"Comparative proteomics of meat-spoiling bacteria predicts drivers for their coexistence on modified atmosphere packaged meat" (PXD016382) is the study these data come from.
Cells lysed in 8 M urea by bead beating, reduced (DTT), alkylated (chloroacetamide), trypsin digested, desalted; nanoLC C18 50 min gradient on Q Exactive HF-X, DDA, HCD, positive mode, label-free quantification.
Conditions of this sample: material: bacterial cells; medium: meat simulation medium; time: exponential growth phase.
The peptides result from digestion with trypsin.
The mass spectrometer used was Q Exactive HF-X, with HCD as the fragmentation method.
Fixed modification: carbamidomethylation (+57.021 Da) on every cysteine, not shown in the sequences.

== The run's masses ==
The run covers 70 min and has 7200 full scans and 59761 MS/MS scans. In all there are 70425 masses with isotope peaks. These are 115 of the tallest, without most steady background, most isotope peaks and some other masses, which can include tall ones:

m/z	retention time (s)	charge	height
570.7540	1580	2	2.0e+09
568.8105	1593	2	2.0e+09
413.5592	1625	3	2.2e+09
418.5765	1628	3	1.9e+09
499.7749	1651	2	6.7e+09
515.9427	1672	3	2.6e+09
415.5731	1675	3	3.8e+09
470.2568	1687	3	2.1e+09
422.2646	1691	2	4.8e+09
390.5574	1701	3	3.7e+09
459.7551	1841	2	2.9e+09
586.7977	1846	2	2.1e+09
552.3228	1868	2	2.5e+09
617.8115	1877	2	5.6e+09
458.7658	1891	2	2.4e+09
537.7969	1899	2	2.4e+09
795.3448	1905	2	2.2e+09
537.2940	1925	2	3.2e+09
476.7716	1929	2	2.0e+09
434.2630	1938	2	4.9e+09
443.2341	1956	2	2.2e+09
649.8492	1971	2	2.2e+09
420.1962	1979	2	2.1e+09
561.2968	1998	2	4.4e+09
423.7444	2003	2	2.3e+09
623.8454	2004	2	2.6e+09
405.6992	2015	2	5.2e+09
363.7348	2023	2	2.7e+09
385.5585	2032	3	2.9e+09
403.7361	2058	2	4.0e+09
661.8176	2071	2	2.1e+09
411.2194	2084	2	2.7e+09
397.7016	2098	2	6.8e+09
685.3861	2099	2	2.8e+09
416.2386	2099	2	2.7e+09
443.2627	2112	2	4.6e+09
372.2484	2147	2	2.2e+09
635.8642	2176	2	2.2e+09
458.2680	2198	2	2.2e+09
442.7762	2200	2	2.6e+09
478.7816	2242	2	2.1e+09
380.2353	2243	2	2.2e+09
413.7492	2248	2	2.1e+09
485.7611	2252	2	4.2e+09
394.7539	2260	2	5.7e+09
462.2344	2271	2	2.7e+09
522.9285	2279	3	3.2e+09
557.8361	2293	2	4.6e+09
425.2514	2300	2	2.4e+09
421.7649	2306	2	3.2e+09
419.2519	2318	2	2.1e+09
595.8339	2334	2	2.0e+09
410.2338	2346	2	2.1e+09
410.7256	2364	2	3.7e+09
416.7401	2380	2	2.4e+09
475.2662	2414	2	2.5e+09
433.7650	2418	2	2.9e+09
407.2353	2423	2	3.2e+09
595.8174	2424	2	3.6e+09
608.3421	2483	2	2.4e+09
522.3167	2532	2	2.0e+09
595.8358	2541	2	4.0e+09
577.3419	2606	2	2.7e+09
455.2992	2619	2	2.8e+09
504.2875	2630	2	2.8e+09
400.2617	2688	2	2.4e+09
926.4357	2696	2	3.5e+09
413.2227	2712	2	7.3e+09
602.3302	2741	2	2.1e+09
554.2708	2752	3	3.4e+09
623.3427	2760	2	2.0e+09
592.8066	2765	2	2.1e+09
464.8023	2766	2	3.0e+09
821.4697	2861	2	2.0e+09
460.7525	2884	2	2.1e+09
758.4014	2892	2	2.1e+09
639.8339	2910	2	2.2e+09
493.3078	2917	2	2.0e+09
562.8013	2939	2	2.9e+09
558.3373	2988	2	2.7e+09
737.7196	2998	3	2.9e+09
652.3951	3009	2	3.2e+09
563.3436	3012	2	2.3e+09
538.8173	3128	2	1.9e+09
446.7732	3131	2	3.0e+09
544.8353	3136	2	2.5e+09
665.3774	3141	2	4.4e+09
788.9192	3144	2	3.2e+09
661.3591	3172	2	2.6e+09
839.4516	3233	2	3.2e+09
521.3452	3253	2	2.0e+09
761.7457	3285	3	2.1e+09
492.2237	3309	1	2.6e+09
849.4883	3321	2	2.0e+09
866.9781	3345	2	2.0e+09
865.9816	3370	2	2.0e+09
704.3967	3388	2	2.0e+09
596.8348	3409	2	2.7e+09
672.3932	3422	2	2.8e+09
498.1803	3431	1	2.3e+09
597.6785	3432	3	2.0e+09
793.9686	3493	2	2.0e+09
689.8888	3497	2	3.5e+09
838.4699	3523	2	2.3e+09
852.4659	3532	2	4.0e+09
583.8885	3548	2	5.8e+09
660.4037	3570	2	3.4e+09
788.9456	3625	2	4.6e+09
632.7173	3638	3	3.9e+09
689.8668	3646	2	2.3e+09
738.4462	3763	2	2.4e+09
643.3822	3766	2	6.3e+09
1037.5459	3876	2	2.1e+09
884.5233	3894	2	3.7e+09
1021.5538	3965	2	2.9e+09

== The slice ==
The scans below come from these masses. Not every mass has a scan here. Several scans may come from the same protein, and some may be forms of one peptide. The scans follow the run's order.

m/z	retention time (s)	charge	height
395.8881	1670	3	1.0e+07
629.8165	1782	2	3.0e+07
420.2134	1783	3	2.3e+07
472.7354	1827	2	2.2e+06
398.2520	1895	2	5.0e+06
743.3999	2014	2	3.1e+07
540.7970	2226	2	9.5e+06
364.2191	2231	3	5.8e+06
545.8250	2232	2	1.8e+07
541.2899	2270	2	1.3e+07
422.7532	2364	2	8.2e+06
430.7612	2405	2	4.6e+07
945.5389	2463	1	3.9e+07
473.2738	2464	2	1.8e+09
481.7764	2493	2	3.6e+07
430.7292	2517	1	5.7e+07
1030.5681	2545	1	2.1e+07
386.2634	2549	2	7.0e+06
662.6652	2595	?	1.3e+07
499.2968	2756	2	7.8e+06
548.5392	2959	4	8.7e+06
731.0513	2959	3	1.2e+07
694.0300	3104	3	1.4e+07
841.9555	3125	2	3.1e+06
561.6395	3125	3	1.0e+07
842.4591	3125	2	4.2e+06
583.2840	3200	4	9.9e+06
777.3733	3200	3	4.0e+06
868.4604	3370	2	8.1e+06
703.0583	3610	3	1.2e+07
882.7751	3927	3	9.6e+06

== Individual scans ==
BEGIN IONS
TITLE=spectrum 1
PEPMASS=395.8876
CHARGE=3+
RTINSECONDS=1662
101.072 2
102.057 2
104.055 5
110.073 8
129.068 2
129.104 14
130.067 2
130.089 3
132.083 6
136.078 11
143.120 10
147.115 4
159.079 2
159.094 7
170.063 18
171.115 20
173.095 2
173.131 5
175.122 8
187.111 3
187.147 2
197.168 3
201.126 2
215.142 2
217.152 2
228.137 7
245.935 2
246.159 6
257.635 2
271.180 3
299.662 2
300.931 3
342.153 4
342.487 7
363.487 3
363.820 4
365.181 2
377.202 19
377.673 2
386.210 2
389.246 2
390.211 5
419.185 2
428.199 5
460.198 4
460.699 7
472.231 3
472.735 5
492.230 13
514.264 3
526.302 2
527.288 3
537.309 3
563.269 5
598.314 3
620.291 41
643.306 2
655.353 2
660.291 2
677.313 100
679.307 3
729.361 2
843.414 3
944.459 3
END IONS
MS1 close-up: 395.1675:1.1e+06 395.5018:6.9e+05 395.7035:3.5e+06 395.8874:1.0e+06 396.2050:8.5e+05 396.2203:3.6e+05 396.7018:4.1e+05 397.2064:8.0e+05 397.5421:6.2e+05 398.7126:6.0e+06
Best hit: KITGMEHIEK - 0.90
Annotated peaks: E immonium at 102.057, M immonium at 104.055, H immonium at 110.073, y1-H2O at 129.104, y2-NH3^2+ at 130.067, y1-NH3 at 130.089, y1 at 147.115, y3 at 389.246, parent-NH3^3+ at 390.211, y8^2+ at 472.735, y4 at 526.302, y5 at 655.353, y7 at 843.414, y8 at 944.459
Probably mixed in: LGGADMAR (2+), giving b2 at 171.115, y1 at 175.122, b3 at 228.137, y2 at 246.159, y3 at 377.202, y4 at 492.230, y5 at 563.269, y6 at 620.291, y7 at 677.313

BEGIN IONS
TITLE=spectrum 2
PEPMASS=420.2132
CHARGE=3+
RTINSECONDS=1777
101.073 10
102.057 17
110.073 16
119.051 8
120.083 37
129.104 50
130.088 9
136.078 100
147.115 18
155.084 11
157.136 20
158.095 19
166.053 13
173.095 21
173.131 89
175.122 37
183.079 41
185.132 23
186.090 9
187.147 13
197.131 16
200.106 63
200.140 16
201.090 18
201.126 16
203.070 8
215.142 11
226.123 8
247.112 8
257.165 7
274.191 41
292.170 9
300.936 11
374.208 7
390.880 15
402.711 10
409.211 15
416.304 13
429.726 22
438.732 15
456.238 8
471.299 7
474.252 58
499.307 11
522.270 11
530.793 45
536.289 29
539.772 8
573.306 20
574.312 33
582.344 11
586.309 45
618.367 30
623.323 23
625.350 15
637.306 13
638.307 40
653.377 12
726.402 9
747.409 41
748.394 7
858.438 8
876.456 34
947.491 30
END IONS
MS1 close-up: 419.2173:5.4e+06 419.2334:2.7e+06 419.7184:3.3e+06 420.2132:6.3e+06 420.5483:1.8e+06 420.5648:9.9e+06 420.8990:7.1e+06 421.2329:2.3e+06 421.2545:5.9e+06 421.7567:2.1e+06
Best hit: YKETNSDFVR - 0.99
Annotated peaks: E immonium at 102.057, F immonium at 120.083, Y immonium at 136.078, y1-NH3 at 158.095, y1 at 175.122, y2-NH3 at 257.165, y2 at 274.191, b2 at 292.170, y4 at 536.289, y9-NH3^2+ at 539.772, y5 at 623.323

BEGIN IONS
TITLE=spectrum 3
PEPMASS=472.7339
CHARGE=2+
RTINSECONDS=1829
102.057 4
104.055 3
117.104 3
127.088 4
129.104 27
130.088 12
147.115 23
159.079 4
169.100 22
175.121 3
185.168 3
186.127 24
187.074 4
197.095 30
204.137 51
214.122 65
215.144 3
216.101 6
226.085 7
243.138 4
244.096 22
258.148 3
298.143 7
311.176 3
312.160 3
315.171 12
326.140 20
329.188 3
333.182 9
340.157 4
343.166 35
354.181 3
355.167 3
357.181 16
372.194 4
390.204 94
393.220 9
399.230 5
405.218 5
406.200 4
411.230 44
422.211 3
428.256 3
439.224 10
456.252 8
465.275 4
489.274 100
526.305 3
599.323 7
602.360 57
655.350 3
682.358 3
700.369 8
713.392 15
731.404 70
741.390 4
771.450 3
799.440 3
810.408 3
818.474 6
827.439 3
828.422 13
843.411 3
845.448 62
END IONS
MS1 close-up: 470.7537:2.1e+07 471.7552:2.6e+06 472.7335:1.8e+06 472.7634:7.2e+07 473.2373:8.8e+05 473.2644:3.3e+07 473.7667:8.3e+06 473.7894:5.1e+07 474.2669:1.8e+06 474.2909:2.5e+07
Compared with scan 1, the neutral mass is about 241.19 Da lighter. Shared peaks include that scan's y1, y4, y5 and y7.
Best hit: TGMEHIEK - 0.80
Annotated peaks: E immonium at 102.057, M immonium at 104.055, y1-H2O at 129.104, y1-NH3 at 130.088, y1 at 147.115, b2 at 159.079, y2-H2O at 258.148, y7^2+ at 422.211, y4 at 526.305, y5 at 655.350, y7 at 843.411

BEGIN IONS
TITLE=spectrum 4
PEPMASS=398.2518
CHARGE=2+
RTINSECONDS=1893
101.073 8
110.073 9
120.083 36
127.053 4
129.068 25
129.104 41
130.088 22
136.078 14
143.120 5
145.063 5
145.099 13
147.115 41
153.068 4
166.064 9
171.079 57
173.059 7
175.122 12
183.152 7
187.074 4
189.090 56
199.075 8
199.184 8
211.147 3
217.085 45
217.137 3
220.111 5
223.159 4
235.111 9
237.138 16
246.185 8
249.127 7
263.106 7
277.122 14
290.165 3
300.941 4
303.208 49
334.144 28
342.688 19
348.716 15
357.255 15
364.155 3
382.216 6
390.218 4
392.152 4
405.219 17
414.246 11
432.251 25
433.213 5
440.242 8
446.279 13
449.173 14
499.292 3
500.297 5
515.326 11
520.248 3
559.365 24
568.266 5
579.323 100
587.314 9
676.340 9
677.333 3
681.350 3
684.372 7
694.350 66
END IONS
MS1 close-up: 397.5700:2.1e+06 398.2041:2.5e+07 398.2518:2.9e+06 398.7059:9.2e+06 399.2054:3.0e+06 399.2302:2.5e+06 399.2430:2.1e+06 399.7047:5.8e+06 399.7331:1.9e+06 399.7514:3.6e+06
Best hit: VHIASLR - 0.90
Annotated peaks: H immonium at 110.073, y1 at 175.122, b2 at 237.138, y6^2+ at 348.716, y4 at 446.279, y5 at 559.365
Probably mixed in: TDFEGVK (2+), giving y1 at 147.115, b2 at 217.085, y2 at 246.185, y3 at 303.208, b3 at 364.155, y4 at 432.251, y5 at 579.323, y6 at 694.350

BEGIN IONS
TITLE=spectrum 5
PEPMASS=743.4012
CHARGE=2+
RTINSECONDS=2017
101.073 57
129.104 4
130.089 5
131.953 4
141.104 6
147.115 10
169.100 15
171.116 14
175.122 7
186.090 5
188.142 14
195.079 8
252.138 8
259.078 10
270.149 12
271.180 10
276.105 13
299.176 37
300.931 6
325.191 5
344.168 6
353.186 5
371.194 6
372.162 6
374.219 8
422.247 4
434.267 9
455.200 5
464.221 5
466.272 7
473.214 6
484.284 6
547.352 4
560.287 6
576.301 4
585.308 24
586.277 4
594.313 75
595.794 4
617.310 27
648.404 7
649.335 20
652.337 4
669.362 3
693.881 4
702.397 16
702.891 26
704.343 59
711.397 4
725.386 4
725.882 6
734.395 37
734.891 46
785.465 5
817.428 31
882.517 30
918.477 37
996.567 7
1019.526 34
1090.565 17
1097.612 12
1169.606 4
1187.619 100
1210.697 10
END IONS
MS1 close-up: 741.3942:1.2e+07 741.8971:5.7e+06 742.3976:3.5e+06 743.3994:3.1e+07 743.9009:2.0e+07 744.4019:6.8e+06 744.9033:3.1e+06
Best hit: LGQPATTLSGGEAQR - 0.99
Annotated peaks: Q immonium at 101.073, PA-CO internal at 141.104, PA internal at 169.100, b2 at 171.116, y1 at 175.122, GQ internal at 186.090, PAT-H2O internal at 252.138, PAT internal at 270.149, a3 at 271.180, b3 at 299.176, y3 at 374.219, PATTL internal at 484.284, y5 at 560.287, y12-H2O^2+ at 585.308, y12^2+ at 594.313, y6 at 617.310, y13-H2O^2+ at 649.335, b7-NH3 at 652.337, b7 at 669.362, y7 at 704.343, parent-H2O^2+ at 734.395, parent-NH3^2+ at 734.891, y8 at 817.428, y9 at 918.477, y10 at 1019.526, y11 at 1090.565, y12-H2O at 1169.606, y12 at 1187.619

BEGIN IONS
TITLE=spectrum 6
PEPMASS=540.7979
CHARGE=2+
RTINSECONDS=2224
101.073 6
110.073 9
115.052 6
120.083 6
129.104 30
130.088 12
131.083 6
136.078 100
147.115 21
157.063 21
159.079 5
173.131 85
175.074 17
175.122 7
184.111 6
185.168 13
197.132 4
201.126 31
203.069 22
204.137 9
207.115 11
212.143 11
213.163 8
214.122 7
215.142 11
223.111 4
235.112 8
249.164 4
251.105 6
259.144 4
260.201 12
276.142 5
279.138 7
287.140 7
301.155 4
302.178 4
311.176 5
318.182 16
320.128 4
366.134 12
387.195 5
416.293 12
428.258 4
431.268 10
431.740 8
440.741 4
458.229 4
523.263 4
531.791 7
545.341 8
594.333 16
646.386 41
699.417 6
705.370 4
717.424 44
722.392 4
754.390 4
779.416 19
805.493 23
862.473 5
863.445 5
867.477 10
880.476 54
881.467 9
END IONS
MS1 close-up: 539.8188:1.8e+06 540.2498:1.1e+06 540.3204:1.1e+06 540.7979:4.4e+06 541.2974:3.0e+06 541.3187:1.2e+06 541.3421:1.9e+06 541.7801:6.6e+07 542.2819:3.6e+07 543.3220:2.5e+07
Best hit: SLTGQYLNGK - 0.99
Annotated peaks: Q immonium at 101.073, y1-H2O at 129.104, y1-NH3 at 130.088, Y immonium at 136.078, y1 at 147.115, a2 at 173.131, b2 at 201.126, y2 at 204.137, TGQ internal at 287.140, y3-NH3 at 301.155, b3 at 302.178, y3 at 318.182, y4 at 431.268, y8^2+ at 440.741, parent-H2O^2+ at 531.791, y5 at 594.333, y6-NH3 at 705.370, y6 at 722.392, y7 at 779.416, y8-NH3 at 863.445

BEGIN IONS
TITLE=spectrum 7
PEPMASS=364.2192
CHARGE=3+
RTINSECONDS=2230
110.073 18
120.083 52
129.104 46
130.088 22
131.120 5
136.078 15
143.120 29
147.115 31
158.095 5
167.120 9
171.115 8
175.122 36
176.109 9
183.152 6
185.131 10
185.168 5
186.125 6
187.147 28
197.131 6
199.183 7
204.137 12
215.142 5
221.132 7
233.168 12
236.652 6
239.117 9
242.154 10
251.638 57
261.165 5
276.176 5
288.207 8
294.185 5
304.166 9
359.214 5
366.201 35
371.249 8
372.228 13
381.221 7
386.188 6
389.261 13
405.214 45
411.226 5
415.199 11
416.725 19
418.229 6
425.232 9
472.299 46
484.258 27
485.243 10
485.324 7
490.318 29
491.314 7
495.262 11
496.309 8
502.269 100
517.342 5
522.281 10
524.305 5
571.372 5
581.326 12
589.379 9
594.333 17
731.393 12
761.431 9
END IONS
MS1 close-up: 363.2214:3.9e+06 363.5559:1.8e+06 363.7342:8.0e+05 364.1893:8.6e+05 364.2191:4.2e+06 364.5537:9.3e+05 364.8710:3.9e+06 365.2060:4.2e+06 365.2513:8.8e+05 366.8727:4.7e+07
Best hit: KFITVPTER - 0.99
Annotated peaks: F immonium at 120.083, y1-NH3 at 158.095, y1 at 175.122, IT-CO internal at 187.147, VP internal at 197.131, IT internal at 215.142, FI-CO internal at 233.168, b4-H2O^2+ at 236.652, y4^2+ at 251.638, FI internal at 261.165, b2 at 276.176, y2 at 304.166, b3-H2O at 371.249, b3 at 389.261, y3 at 405.214, b4-H2O at 472.299, y4-H2O at 484.258, y4-NH3 at 485.243, y4 at 502.269, b5-H2O at 571.372, b5 at 589.379

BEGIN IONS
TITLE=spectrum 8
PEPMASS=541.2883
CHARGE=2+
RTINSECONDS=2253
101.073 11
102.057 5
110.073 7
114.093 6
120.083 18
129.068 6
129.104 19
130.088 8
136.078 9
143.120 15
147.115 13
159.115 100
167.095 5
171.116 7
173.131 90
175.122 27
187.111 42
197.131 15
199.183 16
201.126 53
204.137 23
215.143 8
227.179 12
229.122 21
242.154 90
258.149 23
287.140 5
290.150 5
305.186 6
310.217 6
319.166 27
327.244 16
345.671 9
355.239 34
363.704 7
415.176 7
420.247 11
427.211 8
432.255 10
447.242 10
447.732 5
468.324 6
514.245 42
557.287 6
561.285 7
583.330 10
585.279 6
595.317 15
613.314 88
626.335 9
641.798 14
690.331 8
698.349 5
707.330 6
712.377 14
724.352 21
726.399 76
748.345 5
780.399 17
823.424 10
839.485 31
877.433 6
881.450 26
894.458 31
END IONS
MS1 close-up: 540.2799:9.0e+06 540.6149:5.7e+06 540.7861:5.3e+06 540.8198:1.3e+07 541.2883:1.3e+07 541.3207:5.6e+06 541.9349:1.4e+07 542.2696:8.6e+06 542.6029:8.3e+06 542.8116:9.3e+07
Against scan 6, this peptide measures about 0.98 Da heavier. The peaks in common include scan 6's b2, y1 and y2. Moved by the same mass: that scan's y3 to 319.166, y4 to 432.255, y5 to 595.317, y7 to 780.399.
Best hit: SLTGQYLN[+0.9840]GK - 0.99
Annotated peaks: Q immonium at 101.073, y1-H2O at 129.104, y1-NH3 at 130.088, Y immonium at 136.078, y1 at 147.115, a2 at 173.131, y2-NH3 at 187.111, b2 at 201.126, y2 at 204.137, TGQ internal at 287.140, y3 at 319.166, y4 at 432.255, y5 at 595.317, y7 at 780.399, y8 at 881.450

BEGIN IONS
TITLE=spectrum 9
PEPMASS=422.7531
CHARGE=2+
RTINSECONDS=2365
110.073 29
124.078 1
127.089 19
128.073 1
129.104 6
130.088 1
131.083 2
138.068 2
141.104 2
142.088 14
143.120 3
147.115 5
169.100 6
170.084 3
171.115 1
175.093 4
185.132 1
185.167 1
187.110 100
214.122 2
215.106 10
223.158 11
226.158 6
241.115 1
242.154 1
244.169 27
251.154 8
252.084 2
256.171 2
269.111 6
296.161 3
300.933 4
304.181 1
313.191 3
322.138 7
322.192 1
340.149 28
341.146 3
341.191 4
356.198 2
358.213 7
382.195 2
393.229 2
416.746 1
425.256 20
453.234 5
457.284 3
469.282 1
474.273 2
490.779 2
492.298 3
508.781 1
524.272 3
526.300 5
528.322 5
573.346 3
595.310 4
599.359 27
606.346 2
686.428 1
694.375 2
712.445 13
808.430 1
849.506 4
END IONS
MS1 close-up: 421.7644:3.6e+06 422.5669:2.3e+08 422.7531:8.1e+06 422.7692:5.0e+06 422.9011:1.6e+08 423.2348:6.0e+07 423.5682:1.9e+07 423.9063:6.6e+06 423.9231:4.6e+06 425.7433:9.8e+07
Best hit: SALVEGLR - 0.40; or MLQLNPK selected as M+1 - 0.05; or MAIQRPK selected as M+1 - 0.05
Annotated peaks for the leading candidate: a2 at 131.083, a3 at 244.169, y4 at 474.273, y5 at 573.346, y6 at 686.428

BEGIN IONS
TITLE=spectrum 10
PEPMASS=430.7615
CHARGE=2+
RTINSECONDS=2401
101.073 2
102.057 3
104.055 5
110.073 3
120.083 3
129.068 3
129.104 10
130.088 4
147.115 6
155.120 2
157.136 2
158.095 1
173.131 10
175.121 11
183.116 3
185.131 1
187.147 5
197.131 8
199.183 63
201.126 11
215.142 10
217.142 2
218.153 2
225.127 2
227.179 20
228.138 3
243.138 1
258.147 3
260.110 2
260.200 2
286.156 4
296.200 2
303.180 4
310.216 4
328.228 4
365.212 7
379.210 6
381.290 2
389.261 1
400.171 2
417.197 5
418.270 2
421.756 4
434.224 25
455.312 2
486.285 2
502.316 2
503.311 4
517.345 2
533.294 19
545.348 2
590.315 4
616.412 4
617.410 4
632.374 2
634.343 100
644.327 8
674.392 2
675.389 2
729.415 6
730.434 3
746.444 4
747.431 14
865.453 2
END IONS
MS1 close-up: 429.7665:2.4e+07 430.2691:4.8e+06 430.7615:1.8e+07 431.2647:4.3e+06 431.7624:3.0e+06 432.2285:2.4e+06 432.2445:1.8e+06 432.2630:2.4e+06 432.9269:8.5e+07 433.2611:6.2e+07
Best hit: LLTVMQR - 0.99
Annotated peaks: Q immonium at 101.073, M immonium at 104.055, y1-NH3 at 158.095, TV-CO internal at 173.131, y1 at 175.121, TV-H2O internal at 183.116, LT-CO internal at 187.147, LT-H2O internal at 197.131, a2 at 199.183, TV internal at 201.126, LT internal at 215.142, b2 at 227.179, MQ internal at 260.110, y2-NH3 at 286.156, y2 at 303.180, b3-H2O at 310.216, b3 at 328.228, y6-H2O^2+ at 365.212, y3-NH3 at 417.197, parent-H2O^2+ at 421.756, y3 at 434.224, y4 at 533.294, y5 at 634.343, y6-H2O at 729.415, y6 at 747.431

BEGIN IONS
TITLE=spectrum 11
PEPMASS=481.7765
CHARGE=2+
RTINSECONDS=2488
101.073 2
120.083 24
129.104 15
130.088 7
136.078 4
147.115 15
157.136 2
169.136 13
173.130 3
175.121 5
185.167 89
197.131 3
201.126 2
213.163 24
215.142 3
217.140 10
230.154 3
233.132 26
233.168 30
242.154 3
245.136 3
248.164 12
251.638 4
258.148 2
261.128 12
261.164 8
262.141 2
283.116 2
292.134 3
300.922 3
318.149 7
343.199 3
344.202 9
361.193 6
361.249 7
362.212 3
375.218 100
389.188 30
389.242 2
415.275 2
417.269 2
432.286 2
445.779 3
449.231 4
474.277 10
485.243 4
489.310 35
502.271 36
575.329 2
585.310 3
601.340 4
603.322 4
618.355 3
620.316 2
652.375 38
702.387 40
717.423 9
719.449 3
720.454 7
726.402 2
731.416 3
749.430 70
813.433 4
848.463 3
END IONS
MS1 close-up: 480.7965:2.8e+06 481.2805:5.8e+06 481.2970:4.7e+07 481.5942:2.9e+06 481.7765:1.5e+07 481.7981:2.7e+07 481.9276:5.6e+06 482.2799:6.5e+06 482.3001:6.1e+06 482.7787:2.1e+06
Against scan 7, this peptide measures about 128.10 Da lighter. Recurring here: scan 7's y1, y4 and y4^2+. Moved by the same mass: that scan's b3 to 261.164 (b2 here).
Best hit: FITVPTER - 0.55
Annotated peaks: F immonium at 120.083, y1 at 175.121, a2 at 233.168, y4^2+ at 251.638, b2 at 261.164, b3-H2O at 344.202, b3 at 362.212, y4-NH3 at 485.243, y4 at 502.271, y5 at 601.340, y6 at 702.387
Probably mixed in: LMVTQLEK (2+), giving y1 at 147.115, b2 at 245.136, y3 at 389.242, y5 at 618.355, y6 at 717.423, y7 at 848.463

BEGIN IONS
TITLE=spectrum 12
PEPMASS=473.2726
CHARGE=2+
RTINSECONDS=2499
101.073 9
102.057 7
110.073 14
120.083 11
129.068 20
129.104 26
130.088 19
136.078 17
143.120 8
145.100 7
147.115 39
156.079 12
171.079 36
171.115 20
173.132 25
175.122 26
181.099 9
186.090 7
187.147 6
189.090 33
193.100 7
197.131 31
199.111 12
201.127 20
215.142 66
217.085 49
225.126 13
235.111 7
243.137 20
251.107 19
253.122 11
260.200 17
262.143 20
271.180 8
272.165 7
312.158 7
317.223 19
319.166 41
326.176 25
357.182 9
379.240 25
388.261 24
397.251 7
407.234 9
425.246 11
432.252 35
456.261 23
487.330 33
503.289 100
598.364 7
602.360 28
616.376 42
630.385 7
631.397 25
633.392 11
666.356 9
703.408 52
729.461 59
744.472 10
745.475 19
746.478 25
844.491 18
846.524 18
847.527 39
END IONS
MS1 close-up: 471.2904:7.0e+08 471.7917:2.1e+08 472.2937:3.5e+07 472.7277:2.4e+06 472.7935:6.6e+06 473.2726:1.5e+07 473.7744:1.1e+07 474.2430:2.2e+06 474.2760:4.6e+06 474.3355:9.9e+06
Best hit: TDLEVAGIK - 0.99
Annotated peaks: E immonium at 102.057, y1-H2O at 129.104, y1-NH3 at 130.088, y1 at 147.115, a2 at 189.090, b2 at 217.085, y2 at 260.200, b3-H2O at 312.158, y3 at 317.223, EVAG internal at 357.182, y4 at 388.261, y5 at 487.330, y6-H2O at 598.364, y6 at 616.376, y7 at 729.461, y8 at 844.491
Probably mixed in: ELTVALGDK (2+), giving b2 at 243.137, y2 at 262.143, y3 at 319.166, y4 at 432.252, y5 at 503.289, y6 at 602.360, y7 at 703.408

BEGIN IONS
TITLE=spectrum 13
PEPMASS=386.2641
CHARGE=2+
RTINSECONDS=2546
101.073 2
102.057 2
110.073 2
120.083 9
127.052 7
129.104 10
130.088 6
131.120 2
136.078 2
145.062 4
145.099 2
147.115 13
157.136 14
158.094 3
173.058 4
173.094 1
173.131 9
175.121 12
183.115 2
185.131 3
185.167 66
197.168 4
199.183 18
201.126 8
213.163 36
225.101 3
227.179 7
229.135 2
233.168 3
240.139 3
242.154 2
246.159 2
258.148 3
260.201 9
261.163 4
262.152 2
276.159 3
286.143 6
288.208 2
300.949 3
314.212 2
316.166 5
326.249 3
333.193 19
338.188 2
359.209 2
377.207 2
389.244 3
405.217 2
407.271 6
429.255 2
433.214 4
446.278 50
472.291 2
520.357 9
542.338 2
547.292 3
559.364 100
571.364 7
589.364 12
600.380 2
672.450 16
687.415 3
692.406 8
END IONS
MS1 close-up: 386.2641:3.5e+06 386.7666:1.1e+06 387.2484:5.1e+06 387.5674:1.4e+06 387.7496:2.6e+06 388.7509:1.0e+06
Best hit: VLILSAR - 0.98
Annotated peaks: y1-NH3 at 158.094, LS-CO internal at 173.131, y1 at 175.121, LS-H2O internal at 183.115, a2 at 185.167, LI-CO internal at 199.183, LS internal at 201.126, b2 at 213.163, LI internal at 227.179, y2-NH3 at 229.135, y2 at 246.159, ILS internal at 314.212, y3-NH3 at 316.166, b3 at 326.249, y3 at 333.193, y4-NH3 at 429.255, y4 at 446.278, y5-NH3 at 542.338, y5 at 559.364, y6 at 672.450

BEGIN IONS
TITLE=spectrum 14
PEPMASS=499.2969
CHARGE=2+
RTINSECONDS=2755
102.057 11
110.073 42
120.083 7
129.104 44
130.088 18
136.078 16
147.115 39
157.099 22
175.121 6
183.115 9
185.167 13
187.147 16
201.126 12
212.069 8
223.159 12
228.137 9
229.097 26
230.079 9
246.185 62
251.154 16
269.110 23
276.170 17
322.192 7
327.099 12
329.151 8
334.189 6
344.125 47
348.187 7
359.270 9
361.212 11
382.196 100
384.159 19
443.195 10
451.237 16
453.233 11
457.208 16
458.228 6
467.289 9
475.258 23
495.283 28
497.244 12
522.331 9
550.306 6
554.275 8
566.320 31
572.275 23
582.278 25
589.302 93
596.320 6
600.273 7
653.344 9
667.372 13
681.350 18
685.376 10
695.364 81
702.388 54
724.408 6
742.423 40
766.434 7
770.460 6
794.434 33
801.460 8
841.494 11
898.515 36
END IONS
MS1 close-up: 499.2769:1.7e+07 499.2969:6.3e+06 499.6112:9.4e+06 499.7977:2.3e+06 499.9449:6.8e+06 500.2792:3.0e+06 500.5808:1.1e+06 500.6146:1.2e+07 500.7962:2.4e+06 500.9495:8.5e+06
Best hit: VGVGYYLVK - 0.99
Annotated peaks: a2 at 129.104, y1-NH3 at 130.088, Y immonium at 136.078, y1 at 147.115, b2 at 157.099, y2 at 246.185, y3 at 359.270, GYY internal at 384.159, GYYL internal at 497.244, y4 at 522.331, y6 at 742.423, y7 at 841.494, y8 at 898.515
Probably mixed in: IMHIAEVLNNDVK (3+), giving y3 at 361.212, b3 at 382.196, y4 at 475.258, b4 at 495.283, b5 at 566.320, y5 at 589.302, b6 at 695.364, y6 at 702.388, b7 at 794.434, y7 at 801.460

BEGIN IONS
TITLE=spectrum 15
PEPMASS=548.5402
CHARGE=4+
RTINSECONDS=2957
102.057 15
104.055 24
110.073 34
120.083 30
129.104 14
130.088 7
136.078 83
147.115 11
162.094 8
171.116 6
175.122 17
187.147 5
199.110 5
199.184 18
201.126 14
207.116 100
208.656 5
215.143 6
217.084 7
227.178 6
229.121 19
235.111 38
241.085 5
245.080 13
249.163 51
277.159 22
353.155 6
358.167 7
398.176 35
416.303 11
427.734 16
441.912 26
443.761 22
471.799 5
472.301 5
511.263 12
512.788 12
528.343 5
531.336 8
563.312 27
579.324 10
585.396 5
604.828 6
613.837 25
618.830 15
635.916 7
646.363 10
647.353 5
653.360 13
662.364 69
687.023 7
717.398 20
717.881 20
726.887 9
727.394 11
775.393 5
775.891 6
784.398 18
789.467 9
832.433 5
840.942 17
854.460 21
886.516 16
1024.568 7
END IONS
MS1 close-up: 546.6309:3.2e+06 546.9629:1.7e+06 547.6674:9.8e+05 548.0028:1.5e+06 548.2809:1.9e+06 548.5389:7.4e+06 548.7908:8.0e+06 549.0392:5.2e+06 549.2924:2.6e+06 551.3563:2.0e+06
Best hit: SFYILDEPTTGLHADDIKR - 0.99
Annotated peaks: E immonium at 102.057, H immonium at 110.073, F immonium at 120.083, Y immonium at 136.078, GL internal at 171.116, y1 at 175.122, PT internal at 199.110, IL-CO internal at 199.184, LD-CO internal at 201.126, a2 at 207.116, y3^2+ at 208.656, DE-CO internal at 217.084, IL internal at 227.178, LD internal at 229.121, b2 at 235.111, DE internal at 245.080, YI-CO internal at 249.163, YI internal at 277.159, LDE internal at 358.167, b3 at 398.176, y3 at 416.303, y7^2+ at 427.734, y12^3+ at 441.912, b4 at 511.263, y9^2+ at 512.788, y4 at 531.336, y10^2+ at 563.312, y11-H2O^2+ at 604.828, y11^2+ at 613.837, y5 at 646.363, y12-H2O^2+ at 653.360, y12^2+ at 662.364, y6 at 717.398, y13-H2O^2+ at 717.881, y13^2+ at 726.887, y13^2+ M+1 at 727.394, y14-H2O^2+ at 775.393, y14-NH3^2+ at 775.891, y14^2+ at 784.398, y15-NH3^2+ at 832.433, y15^2+ at 840.942, y7 at 854.460, y9 at 1024.568

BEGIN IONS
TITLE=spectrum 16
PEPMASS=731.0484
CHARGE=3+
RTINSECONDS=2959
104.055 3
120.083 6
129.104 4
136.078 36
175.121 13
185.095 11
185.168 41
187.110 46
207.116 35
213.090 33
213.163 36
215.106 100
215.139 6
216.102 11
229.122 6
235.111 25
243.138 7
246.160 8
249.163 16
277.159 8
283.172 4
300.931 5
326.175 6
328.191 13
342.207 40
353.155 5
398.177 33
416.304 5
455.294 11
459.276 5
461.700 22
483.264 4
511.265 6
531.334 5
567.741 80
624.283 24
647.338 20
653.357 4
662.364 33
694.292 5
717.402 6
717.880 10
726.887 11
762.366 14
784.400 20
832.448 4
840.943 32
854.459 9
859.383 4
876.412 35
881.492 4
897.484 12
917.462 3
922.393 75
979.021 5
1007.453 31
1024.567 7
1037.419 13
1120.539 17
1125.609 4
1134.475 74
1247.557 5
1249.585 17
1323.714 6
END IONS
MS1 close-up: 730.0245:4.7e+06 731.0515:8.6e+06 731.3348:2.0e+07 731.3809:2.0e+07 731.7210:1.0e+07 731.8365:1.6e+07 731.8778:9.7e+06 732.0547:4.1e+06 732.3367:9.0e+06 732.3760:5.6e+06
Same neutral mass as scan 15, at another charge and at about the same time. The peaks in common include scan 15's y4, y6, y7, y9, y12^2+, y13^2+, y14^2+ and y15^2+.
Best hit: SFYILDEPTTGLHADDIKR - 0.99
Annotated peaks: F immonium at 120.083, Y immonium at 136.078, y1 at 175.121, a2 at 207.116, b2 at 235.111, ILD internal at 342.207, b3 at 398.177, y3 at 416.304, a4 at 483.264, b4 at 511.265, y4 at 531.334, y12-H2O^2+ at 653.357, y12^2+ at 662.364, y6 at 717.402, y13-H2O^2+ at 717.880, y13^2+ at 726.887, y14^2+ at 784.400, y15^2+ at 840.943, y7 at 854.459, y16^2+ at 897.484, y17^2+ at 979.021, y9 at 1024.567, y10 at 1125.609, y12 at 1323.714

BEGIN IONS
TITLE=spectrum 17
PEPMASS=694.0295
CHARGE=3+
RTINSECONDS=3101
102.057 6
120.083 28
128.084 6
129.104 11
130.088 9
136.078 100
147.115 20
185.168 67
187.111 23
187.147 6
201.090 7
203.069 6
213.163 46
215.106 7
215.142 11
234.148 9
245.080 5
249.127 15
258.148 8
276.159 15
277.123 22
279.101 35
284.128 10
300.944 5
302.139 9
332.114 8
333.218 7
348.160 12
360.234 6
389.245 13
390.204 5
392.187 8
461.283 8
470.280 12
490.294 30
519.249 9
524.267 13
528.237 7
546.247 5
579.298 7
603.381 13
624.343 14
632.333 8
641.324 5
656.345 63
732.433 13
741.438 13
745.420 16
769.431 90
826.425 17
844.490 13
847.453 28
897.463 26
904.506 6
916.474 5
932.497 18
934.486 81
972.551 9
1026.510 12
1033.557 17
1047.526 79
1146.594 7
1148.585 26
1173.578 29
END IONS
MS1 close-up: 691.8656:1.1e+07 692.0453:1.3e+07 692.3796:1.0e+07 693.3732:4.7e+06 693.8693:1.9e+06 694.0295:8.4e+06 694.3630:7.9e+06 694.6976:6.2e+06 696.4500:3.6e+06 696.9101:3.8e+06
Best hit: VRVDGELYDVSDEITLEK - 0.99
Annotated peaks: E immonium at 102.057, b2-NH3^2+ at 120.083, y1-H2O at 129.104, y1-NH3 at 130.088, Y immonium at 136.078, y1 at 147.115, VS internal at 187.111, IT-CO internal at 187.147, SD internal at 203.069, VD internal at 215.106, IT internal at 215.142, DE internal at 245.080, y2-H2O at 258.148, y2 at 276.159, YD internal at 279.101, DVS-H2O internal at 284.128, DVS internal at 302.139, SDE internal at 332.114, y3 at 389.245, LYD internal at 392.187, b4 at 470.280, y4 at 490.294, b9^2+ at 524.267, y5 at 603.381, b6 at 656.345, a7 at 741.438, b7 at 769.431, y7 at 847.453, a8 at 904.506, y8-H2O at 916.474, b8 at 932.497, y8 at 934.486, y9 at 1033.557, b9 at 1047.526, b10 at 1146.594, y10 at 1148.585
Probably mixed in: IVFEAMAYQVSK (2+), giving b2 at 213.163, y2 at 234.148, y3 at 333.218, b3 at 360.234, y5 at 624.343, y7 at 826.425, y8 at 897.463, y9 at 1026.510, y10 at 1173.578

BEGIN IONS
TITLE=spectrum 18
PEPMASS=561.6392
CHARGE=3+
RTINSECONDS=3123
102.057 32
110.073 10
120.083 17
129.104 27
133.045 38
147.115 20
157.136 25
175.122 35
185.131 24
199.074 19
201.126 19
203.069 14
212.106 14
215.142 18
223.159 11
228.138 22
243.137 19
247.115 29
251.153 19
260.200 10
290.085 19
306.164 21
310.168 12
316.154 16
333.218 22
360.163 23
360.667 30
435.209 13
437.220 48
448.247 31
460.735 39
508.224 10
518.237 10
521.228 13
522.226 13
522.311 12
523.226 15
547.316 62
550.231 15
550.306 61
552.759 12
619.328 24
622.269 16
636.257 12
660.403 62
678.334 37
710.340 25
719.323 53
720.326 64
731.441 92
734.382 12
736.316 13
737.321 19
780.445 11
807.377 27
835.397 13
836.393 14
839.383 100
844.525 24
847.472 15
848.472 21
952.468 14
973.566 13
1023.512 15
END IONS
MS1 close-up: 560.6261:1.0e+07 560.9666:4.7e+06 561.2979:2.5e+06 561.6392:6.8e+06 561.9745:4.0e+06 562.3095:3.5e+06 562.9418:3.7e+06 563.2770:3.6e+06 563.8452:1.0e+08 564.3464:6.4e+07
Best hit: HIGEICELAIVDSVK - 0.99
Annotated peaks: E immonium at 102.057, H immonium at 110.073, y1-H2O at 129.104, C(cam) immonium at 133.045, y1 at 147.115, a2 at 223.159, b2 at 251.153, y3 at 333.218, b4 at 437.220, y4 at 448.247, a5 at 522.311, y5 at 547.316, b5 at 550.306, y6 at 660.403, b6 at 710.340, y7 at 731.441, b7 at 839.383, y8 at 844.525, b8 at 952.468, y9 at 973.566, b9 at 1023.512

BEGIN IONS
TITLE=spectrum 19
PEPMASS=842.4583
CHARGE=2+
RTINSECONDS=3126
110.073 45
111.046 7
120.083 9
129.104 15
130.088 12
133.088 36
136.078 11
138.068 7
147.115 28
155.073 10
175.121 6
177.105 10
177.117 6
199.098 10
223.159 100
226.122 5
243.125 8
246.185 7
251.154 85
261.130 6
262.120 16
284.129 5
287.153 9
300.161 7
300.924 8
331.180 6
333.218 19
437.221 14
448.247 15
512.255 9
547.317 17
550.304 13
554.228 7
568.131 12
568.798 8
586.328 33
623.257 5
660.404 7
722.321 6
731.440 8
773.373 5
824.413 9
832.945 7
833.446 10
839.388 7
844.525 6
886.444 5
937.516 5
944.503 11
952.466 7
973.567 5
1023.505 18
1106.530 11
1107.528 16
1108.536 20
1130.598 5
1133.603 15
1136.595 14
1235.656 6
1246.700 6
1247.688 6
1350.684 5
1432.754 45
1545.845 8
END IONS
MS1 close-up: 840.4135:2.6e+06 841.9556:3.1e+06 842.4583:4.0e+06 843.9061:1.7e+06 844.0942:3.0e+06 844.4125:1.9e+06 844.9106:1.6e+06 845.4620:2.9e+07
Best hit: HIGEICELAIVDSVK selected as M+1 - 0.99
Annotated peaks: H immonium at 110.073, y1-H2O at 129.104, y1-NH3 at 130.088, y1 at 147.115, a2 at 223.159, y2 at 246.185, b2 at 251.154, IGE internal at 300.161, y3 at 333.218, b4 at 437.221, y4 at 448.247, b9^2+ at 512.255, y5 at 547.317, b5 at 550.304, b10^2+ at 568.798, y6 at 660.404, y7 at 731.440, parent-H2O^2+ at 832.945, parent-NH3^2+ at 833.446, b7 at 839.388, y8 at 844.525, b8 at 952.466, y9 at 973.567, b9 at 1023.505, y10 at 1133.603, b10 at 1136.595, b11 at 1235.656, y11 at 1246.700, b12 at 1350.684, y13 at 1432.754, y14 at 1545.845

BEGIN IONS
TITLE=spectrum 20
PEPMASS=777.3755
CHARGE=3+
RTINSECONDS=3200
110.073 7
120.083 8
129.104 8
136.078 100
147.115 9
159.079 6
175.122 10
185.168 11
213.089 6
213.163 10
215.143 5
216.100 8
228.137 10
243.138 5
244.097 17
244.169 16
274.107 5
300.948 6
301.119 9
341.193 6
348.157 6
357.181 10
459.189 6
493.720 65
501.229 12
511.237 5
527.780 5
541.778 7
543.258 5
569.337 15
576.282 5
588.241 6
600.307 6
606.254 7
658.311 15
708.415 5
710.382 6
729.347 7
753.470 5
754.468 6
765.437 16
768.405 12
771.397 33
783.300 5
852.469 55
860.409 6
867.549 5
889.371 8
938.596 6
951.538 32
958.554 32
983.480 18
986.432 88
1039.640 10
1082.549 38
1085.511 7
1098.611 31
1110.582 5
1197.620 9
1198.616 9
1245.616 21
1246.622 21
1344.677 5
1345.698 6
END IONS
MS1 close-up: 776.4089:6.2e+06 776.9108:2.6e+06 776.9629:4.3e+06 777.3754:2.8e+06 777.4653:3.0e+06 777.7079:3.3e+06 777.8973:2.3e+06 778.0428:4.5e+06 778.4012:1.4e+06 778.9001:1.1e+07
Best hit: IEMHFLPDVYVPCEVCHGK - 0.99
Annotated peaks: H immonium at 110.073, F immonium at 120.083, y1-H2O at 129.104, Y immonium at 136.078, y1 at 147.115, PD internal at 213.089, a2 at 215.143, b2 at 243.138, y8^2+ at 493.720, y4 at 501.229, b4 at 511.237, b9^2+ at 541.778, y9^2+ at 543.258, b5 at 658.311, y6 at 729.347, b6 at 771.397, PCEVCH internal at 783.300, y7 at 889.371, b8 at 983.480, y8 at 986.432, b9 at 1082.549, y9 at 1085.511, b10 at 1245.616, b10 M+1 at 1246.622, b11 at 1344.677
Probably mixed in: NELSSEAITTFVDK (2+), giving b2 at 244.097, b3 at 357.181, y6 at 710.382, y10 at 1110.582, y11 at 1197.620

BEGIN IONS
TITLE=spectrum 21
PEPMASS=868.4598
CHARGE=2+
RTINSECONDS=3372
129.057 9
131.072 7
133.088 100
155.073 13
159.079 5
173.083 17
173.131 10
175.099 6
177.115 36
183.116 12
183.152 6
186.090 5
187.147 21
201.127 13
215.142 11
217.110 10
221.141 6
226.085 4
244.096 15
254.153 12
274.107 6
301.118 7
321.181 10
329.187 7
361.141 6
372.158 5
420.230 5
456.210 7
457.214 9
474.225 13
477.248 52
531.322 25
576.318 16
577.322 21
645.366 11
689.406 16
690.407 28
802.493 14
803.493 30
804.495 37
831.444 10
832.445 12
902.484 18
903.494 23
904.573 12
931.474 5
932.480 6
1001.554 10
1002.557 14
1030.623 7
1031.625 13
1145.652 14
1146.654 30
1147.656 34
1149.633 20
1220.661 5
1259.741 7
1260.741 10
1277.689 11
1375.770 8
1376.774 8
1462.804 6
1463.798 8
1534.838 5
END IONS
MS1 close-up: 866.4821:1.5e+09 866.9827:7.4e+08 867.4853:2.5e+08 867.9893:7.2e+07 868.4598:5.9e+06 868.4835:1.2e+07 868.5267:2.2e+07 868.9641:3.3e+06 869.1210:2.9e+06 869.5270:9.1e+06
Best hit: TLNEGAFVAWNPISSK selected as M+2 - 0.90
Annotated peaks: a2 at 187.147, b2 at 215.142, y3 at 321.181, b3 at 329.187, y5 at 531.322, y6 at 645.366, y7 at 831.444, y7 M+1 at 832.445, y8 at 902.484, y8 M+1 at 903.494, y9 at 1001.554, y9 M+1 at 1002.557

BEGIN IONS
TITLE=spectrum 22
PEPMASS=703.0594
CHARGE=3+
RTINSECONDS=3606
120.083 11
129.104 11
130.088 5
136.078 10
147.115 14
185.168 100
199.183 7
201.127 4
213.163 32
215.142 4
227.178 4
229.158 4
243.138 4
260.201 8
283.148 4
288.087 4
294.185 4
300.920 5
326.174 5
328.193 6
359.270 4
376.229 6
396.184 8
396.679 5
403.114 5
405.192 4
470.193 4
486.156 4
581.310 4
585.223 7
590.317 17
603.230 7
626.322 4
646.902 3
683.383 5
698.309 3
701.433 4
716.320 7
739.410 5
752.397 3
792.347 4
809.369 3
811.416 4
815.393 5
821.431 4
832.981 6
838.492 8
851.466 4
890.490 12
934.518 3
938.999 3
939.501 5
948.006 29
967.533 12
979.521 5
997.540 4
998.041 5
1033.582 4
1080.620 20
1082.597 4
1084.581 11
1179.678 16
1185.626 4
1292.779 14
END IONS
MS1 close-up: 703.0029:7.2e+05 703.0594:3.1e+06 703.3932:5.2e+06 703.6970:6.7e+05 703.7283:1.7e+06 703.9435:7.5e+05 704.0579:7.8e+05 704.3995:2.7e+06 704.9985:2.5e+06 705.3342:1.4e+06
Best hit: LVDN[+0.9840]GDTVLVIEHNLDVIK - 0.98
Annotated peaks: y1-H2O at 129.104, y1-NH3 at 130.088, y1 at 147.115, a2 at 185.168, TV internal at 201.127, b2 at 213.163, IE-CO internal at 215.142, IE internal at 243.138, y2 at 260.201, DN[+0.9840]G internal at 288.087, b3 at 328.193, y3 at 359.270, DN[+0.9840]GD internal at 403.114, b7-H2O at 698.309, y6 at 701.433, b7 at 716.320, b8 at 815.393, y15^2+ at 832.981, y7 at 838.492, y16^2+ at 890.490, y17-H2O^2+ at 938.999, y17-H2O^2+ M+1 at 939.501, y17^2+ at 948.006, y8 at 967.533, y18^2+ at 997.540, y18^2+ M+1 at 998.041, y9 at 1080.620, y11 at 1292.779

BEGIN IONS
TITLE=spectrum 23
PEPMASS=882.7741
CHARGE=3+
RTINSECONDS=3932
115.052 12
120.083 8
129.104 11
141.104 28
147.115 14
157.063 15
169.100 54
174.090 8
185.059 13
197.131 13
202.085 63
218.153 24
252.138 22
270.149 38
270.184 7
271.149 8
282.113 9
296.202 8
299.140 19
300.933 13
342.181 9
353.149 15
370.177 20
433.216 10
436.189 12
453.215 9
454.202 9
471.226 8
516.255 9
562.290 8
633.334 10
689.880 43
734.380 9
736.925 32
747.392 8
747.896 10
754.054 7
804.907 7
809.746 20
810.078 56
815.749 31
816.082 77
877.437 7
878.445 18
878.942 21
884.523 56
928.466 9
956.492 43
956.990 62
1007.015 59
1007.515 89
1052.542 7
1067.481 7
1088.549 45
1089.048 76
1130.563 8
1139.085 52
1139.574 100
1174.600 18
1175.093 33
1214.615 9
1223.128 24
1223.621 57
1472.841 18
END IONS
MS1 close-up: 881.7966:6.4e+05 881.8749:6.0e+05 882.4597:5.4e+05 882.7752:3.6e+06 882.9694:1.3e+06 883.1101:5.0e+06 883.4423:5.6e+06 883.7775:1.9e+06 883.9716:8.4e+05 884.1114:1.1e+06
Best hit: SNPATYTGVFDDIRDLFTATNEAK - 0.99
Annotated peaks: F immonium at 120.083, y1-H2O at 129.104, y1 at 147.115, a2 at 174.090, b2-NH3 at 185.059, b2 at 202.085, y2 at 218.153, PAT-H2O internal at 252.138, PAT internal at 270.149, b3-NH3 at 282.113, b3 at 299.140, a4 at 342.181, b4-NH3 at 353.149, b4 at 370.177, PATY internal at 433.216, b5-H2O at 453.215, b5-NH3 at 454.202, b5 at 471.226, y5 at 562.290, y11^2+ at 633.334, y12^2+ at 689.880, y7 at 734.380, y13^2+ at 747.392, y13^2+ M+1 at 747.896, y14^2+ at 804.907, y22^3+ at 815.749, y22^3+ M+1 at 816.082, y15^2+ at 878.445, y15^2+ M+1 at 878.942, y17^2+ at 956.492, y17^2+ M+1 at 956.990, y18^2+ at 1007.015, y18^2+ M+1 at 1007.515, y19^2+ at 1088.549, y19^2+ M+1 at 1089.048, y20-NH3^2+ at 1130.563, y21^2+ at 1174.600, y21^2+ M+1 at 1175.093, y22-NH3^2+ at 1214.615, y22^2+ at 1223.128, y22^2+ M+1 at 1223.621

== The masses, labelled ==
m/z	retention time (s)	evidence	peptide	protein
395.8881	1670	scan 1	KITGMEHIEK	uvrA
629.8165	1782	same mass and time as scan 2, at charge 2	YKETNSDFVR	uvrA
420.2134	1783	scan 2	YKETNSDFVR	uvrA
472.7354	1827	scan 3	TGMEHIEK (uncertain)	uvrA, if the peptide is right
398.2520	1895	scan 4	VHIASLR	DNA-binding response regulator (A0A1D2L6E0)
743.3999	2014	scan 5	LGQPATTLSGGEAQR	uvrA
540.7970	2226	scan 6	SLTGQYLNGK	uvrA
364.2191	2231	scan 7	KFITVPTER	uvrA
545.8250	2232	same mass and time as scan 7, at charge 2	KFITVPTER	uvrA
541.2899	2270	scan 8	SLTGQYLN[+0.9840]GK	uvrA
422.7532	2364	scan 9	SALVEGLR (only a guess)	DNA-binding response regulator (A0A1D2L6E0), if the peptide is right
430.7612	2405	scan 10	LLTVMQR	uvrA
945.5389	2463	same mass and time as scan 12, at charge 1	TDLEVAGIK	DNA-binding response regulator (A0A1D2L6E0)
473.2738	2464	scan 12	TDLEVAGIK	DNA-binding response regulator (A0A1D2L6E0)
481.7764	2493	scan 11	FITVPTER (uncertain)	uvrA, if the peptide is right
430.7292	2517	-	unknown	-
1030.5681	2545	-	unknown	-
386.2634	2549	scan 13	VLILSAR	DNA-binding response regulator (A0A1D2L6E0)
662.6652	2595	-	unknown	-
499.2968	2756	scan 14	VGVGYYLVK	DNA-binding response regulator (A0A1D2L6E0)
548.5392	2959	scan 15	SFYILDEPTTGLHADDIKR	uvrA
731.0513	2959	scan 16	SFYILDEPTTGLHADDIKR	uvrA
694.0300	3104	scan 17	VRVDGELYDVSDEITLEK	uvrA
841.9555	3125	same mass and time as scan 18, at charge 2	HIGEICELAIVDSVK	uvrA
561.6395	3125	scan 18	HIGEICELAIVDSVK	uvrA
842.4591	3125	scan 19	HIGEICELAIVDSVK selected as M+1	uvrA
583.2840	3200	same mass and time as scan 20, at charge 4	IEMHFLPDVYVPCEVCHGK	uvrA
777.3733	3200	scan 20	IEMHFLPDVYVPCEVCHGK	uvrA
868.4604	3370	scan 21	TLNEGAFVAWNPISSK selected as M+2	uvrA
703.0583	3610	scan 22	LVDN[+0.9840]GDTVLVIEHNLDVIK	uvrA
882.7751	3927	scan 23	SNPATYTGVFDDIRDLFTATNEAK	uvrA

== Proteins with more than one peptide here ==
- Scans 1, 2, 5, 6, 7, 8, 10, 15, 16, 17, 18, 19, 20, 21, 22 and 23: 13 peptides of UvrABC system protein A (uvrA, A0A2X0SCH9). These scans cover residues 180-197, 301-316, 386-395, 428-442, 587-605, 674-683, 698-721, 750-768, 822-836 and 851-895 of its 956 residues. Scans 3 and 11 may belong here too.
- Scans 4, 12, 13 and 14: 4 peptides of DNA-binding response regulator (CNY62_12225, A0A1D2L6E0). These scans cover residues 75-81, 125-133, 192-198 and 214-222 of its 229 residues. Scan 9 may belong here too.